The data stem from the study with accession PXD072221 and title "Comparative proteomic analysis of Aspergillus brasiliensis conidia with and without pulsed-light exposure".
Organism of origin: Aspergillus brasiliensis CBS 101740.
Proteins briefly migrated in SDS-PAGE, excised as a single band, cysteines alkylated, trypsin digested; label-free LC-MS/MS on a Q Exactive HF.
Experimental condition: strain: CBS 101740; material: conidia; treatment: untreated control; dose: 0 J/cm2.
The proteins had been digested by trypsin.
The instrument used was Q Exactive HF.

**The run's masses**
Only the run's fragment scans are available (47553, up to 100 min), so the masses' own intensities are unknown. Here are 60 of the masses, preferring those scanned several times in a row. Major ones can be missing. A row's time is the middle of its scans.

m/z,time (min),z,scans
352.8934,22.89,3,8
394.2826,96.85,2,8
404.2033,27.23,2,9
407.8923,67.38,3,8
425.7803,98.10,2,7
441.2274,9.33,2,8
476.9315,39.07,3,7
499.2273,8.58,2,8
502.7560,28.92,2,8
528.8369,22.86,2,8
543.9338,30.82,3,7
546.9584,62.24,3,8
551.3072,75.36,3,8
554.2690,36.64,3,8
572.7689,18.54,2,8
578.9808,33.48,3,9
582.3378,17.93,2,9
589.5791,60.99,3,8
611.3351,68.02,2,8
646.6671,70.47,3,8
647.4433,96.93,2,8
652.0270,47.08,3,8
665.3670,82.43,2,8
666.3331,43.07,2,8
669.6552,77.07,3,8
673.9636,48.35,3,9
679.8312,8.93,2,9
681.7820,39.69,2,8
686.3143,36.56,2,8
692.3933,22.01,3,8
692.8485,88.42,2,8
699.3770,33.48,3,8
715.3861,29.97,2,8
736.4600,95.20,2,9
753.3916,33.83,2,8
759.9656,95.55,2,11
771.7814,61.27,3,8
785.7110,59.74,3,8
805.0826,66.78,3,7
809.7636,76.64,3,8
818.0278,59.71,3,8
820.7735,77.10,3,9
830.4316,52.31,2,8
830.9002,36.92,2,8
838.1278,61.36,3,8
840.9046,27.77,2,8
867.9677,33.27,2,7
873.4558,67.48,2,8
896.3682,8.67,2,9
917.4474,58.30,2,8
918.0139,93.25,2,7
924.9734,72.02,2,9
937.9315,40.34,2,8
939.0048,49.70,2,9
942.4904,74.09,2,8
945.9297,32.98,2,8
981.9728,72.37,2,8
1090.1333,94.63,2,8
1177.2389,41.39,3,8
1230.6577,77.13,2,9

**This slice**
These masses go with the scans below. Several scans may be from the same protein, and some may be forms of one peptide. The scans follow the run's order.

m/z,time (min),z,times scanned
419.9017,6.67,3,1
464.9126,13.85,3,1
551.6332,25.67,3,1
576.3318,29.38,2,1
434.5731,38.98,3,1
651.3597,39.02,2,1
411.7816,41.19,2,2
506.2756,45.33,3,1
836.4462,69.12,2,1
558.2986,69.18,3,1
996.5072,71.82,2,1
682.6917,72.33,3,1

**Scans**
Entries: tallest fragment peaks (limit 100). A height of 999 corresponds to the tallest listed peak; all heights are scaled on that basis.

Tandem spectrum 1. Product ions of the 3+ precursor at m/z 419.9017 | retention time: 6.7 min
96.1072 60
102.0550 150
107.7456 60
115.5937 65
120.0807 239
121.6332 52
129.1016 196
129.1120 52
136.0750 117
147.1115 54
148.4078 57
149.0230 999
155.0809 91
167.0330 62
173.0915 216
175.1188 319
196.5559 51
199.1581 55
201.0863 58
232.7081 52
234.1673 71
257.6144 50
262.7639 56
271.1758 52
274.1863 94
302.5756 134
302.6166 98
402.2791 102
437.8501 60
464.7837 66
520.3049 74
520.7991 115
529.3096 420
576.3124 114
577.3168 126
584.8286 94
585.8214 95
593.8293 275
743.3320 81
Matched peaks:
| m/z | ion |
|---|---|
| 175.1188 | y1 |
| 593.8293 | y10²⁺ |
| 102.0550 | E immonium |
| 402.2791 | y3 |
| 584.8286 | y10-H2O²⁺ |
| 274.1863 | y2 |
| 129.1120 | R immonium |
Best match: ANEAQVKDKVR
Confidence in the match: 45%
Other contenders: AENAQVKDKVR 15%

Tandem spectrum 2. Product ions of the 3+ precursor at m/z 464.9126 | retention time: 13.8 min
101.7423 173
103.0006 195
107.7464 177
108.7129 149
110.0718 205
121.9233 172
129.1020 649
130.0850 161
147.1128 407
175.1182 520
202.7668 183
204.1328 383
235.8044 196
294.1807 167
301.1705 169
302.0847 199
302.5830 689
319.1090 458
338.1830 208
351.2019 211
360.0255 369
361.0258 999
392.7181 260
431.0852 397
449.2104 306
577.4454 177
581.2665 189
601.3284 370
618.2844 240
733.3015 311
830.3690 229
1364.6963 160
Matched peaks:
| m/z | ion |
|---|---|
| 175.1182 | y1 |
| 733.3015 | y6 |
| 618.2844 | y5 |
| 830.3690 | y7 |
| 110.0718 | H immonium |
Best match: KALHLPDGEEQR
Confidence in the match: 90%
Other contenders: n/a

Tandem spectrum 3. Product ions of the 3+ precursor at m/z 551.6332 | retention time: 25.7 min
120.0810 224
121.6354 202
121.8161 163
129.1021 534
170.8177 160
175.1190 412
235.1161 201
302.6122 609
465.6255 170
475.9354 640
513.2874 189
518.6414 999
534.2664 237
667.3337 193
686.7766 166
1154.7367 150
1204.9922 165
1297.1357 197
Matched peaks: no ion series assigned
Best match: no confident match

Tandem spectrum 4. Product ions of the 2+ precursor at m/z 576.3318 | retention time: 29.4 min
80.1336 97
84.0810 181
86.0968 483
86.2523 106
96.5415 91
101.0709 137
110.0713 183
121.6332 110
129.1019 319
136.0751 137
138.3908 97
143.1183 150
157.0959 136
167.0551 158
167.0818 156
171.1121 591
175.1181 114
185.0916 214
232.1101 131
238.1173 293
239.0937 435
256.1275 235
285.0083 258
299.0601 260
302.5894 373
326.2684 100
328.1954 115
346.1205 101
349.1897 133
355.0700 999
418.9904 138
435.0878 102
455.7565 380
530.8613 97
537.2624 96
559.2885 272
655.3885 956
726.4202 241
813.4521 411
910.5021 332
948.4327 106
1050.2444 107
Matched peaks:
| m/z | ion |
|---|---|
| 655.3885 | y6 |
| 171.1121 | b2 |
| 86.0968 | L/I immonium |
| 813.4521 | y8 |
| 455.7565 | y9²⁺ |
| 910.5021 | y9 |
| 238.1173 | APS-H2O internal |
| 726.4202 | y7 |
| 256.1275 | APS internal |
| 143.1183 | a2 |
| 101.0709 | Q immonium |
| 328.1954 | y6²⁺ |
| 175.1181 | y1 |
Best match: LGAPSAPAQAIR
Confidence in the match: 99%
Other contenders: n/a

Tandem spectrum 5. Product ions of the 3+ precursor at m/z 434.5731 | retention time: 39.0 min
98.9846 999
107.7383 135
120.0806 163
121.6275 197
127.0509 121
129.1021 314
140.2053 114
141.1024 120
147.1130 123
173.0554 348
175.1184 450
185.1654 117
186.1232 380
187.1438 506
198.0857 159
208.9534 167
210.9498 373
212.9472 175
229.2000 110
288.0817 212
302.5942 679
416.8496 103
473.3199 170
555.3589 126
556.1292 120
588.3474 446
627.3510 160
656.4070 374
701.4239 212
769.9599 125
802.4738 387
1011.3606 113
Matched peaks:
| m/z | ion |
|---|---|
| 175.1184 | y1 |
| 588.3474 | y5 |
| 802.4738 | y7 |
| 173.0554 | b2 |
| 701.4239 | y6 |
| 288.0817 | b3 |
| 473.3199 | y4 |
Best match: DGDVITIDAVKR
Confidence in the match: 99%
Other contenders: n/a

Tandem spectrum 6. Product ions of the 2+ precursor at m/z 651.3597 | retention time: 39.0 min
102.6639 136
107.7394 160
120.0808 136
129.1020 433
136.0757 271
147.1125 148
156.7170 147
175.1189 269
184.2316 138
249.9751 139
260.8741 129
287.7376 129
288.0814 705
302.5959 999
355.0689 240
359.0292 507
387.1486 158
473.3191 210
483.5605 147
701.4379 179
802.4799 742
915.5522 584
Same neutral mass as scan 5, in a different charge state and at about the same time. The peaks in common include that scan's b3, y1, y4, y6 and y7.
Matched peaks:
| m/z | ion |
|---|---|
| 802.4799 | y7 |
| 288.0814 | b3 |
| 915.5522 | y8 |
| 175.1189 | y1 |
| 473.3191 | y4 |
| 701.4379 | y6 |
| 387.1486 | b4 |
Best match: DGDVITIDAVKR
Confidence in the match: 99%
Other contenders: n/a

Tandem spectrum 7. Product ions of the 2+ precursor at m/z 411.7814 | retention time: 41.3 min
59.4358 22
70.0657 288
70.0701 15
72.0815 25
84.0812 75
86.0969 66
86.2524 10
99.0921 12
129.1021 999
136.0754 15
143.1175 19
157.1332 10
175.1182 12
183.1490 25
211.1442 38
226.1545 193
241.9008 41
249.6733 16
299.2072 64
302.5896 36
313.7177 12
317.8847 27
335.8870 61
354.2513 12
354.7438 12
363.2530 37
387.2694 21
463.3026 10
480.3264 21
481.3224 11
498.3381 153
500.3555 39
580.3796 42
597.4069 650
Matched peaks: no ion series assigned
Best match: no reliable match

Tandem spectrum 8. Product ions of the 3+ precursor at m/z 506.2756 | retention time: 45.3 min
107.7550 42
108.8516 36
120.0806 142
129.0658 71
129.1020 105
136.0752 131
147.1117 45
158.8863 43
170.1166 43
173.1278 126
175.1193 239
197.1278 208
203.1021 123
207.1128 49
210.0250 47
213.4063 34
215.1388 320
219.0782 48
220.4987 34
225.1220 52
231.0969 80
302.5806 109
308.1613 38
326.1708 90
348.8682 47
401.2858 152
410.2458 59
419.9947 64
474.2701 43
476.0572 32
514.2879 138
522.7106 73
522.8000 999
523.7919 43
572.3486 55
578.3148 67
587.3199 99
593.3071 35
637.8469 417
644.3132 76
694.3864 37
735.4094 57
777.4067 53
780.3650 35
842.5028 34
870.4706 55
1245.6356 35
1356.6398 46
Matched peaks:
| m/z | ion |
|---|---|
| 522.8000 | y8²⁺ |
| 637.8469 | y10²⁺ |
| 215.1388 | a2 |
| 175.1193 | y1 |
| 401.2858 | y3 |
| 120.0806 | F immonium |
| 514.2879 | y8-NH3²⁺ |
| 203.1021 | TE-CO internal |
| 587.3199 | y9²⁺ |
| 326.1708 | b3-H2O |
| 231.0969 | TE internal |
| 644.3132 | PQRFD internal |
| 578.3148 | y9-H2O²⁺ |
| 410.2458 | y6²⁺ |
| 225.1220 | b2-H2O |
| 474.2701 | y7²⁺ |
| 694.3864 | y11²⁺ |
Best match: EITEPQRFDIIR
Confidence in the match: 99%
Other contenders: n/a

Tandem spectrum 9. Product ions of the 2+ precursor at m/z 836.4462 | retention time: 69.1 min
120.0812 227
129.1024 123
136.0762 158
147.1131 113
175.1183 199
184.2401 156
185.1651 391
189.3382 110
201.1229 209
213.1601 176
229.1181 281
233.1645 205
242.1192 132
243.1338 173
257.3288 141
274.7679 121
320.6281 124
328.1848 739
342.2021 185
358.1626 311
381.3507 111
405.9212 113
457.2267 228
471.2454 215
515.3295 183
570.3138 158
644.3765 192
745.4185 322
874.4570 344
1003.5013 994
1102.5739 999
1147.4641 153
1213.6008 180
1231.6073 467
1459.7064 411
Matched peaks:
| m/z | ion |
|---|---|
| 1102.5739 | y9 |
| 1003.5013 | y8 |
| 328.1848 | b3 |
| 1231.6073 | y10 |
| 1459.7064 | y12 |
| 185.1651 | a2 |
| 874.4570 | y7 |
| 745.4185 | y6 |
| 358.1626 | DLE internal |
| 229.1181 | LD internal |
| 457.2267 | DLEV internal |
| 471.2454 | LDLE internal |
| 201.1229 | LD-CO internal |
| 175.1183 | y1 |
| 644.3765 | y5 |
| 342.2021 | LDL internal |
| 515.3295 | y4 |
| 1213.6008 | y10-H2O |
| 213.1601 | b2 |
| 243.1338 | LE internal |
| 570.3138 | b5 |
Best match: VLDLEVEETELVQR
Confidence in the match: 99%
Other contenders: n/a

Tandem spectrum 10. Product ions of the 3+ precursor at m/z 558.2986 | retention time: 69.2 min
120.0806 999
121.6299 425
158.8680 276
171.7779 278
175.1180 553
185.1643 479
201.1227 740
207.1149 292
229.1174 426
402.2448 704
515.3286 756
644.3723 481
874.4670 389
Matched peaks:
| m/z | ion |
|---|---|
| 515.3286 | y4 |
| 201.1227 | LD-CO internal |
| 402.2448 | y3 |
| 175.1180 | y1 |
| 644.3723 | y5 |
| 185.1643 | a2 |
| 229.1174 | LD internal |
| 874.4670 | y7 |
Best match: VLDLEVEETELVQR via the M+1 peak
Confidence in the match: 90%
Other contenders: n/a

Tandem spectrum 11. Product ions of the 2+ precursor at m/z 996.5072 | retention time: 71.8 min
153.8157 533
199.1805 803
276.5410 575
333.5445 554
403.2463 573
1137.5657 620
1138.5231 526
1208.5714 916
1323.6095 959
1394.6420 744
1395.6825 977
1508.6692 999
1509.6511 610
Matched peaks:
| m/z | ion |
|---|---|
| 1508.6692 | y14 |
| 1323.6095 | y12 |
| 1208.5714 | y11 |
| 199.1805 | a2 |
| 1394.6420 | y13 |
| 1137.5657 | y10 |
Best match: ILGSLNADATAFEEQSGLR
Confidence in the match: 90%
Other contenders: n/a

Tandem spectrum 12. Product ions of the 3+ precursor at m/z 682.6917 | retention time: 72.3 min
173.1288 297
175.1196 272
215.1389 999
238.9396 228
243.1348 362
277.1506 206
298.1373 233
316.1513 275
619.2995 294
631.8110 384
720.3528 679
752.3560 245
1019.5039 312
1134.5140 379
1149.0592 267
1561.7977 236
Matched peaks:
| m/z | ion |
|---|---|
| 215.1389 | a2 |
| 720.3528 | y7 |
| 631.8110 | y12²⁺ |
| 1134.5140 | y11 |
| 243.1348 | b2 |
| 1019.5039 | y10 |
| 619.2995 | y6 |
| 316.1513 | LDS internal |
| 298.1373 | LDS-H2O internal |
Best match: ELLDSLLKDEGLTANESAK
Confidence in the match: 90%
Other contenders: n/a

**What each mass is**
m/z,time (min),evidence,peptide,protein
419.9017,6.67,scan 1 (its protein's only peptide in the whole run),ANEAQVKDKVR (only a guess),"Probable kinetochore protein NUF2 (A0A1L9UGB8), if the peptide is right (rests on one peptide)"
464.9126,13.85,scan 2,KALHLPDGEEQR,FAD-binding domain-containing protein (A0A1L9U2S0)
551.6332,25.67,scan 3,unknown,-
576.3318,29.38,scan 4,LGAPSAPAQAIR,Aspartate-semialdehyde dehydrogenase (A0A1L9V2Q8)
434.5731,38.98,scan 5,DGDVITIDAVKR,dihydroxy-acid dehydratase (A0A1L9UZG6)
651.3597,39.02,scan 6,DGDVITIDAVKR,dihydroxy-acid dehydratase (A0A1L9UZG6)
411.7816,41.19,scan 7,unknown,-
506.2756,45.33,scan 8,EITEPQRFDIIR,dihydroxy-acid dehydratase (A0A1L9UZG6)
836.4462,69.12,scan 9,VLDLEVEETELVQR,dihydroxy-acid dehydratase (A0A1L9UZG6)
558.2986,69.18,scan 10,VLDLEVEETELVQR via the M+1 peak,dihydroxy-acid dehydratase (A0A1L9UZG6)
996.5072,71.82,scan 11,ILGSLNADATAFEEQSGLR,Aspartate-semialdehyde dehydrogenase (A0A1L9V2Q8)
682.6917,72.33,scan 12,ELLDSLLKDEGLTANESAK,"Histidine--tRNA ligase, mitochondrial (A0A1L9USG8)"

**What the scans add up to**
- Scans 4 and 11: 2 peptides of Aspartate-semialdehyde dehydrogenase (ASPBRDRAFT_51001, A0A1L9V2Q8). These scans cover residues 219-237 and 284-295 of its 363 residues.
- Scans 5, 6, 8, 9 and 10: 3 peptides of dihydroxy-acid dehydratase (ASPBRDRAFT_140576, A0A1L9UZG6). These scans cover residues 221-232 and 546-571 of its 615 residues.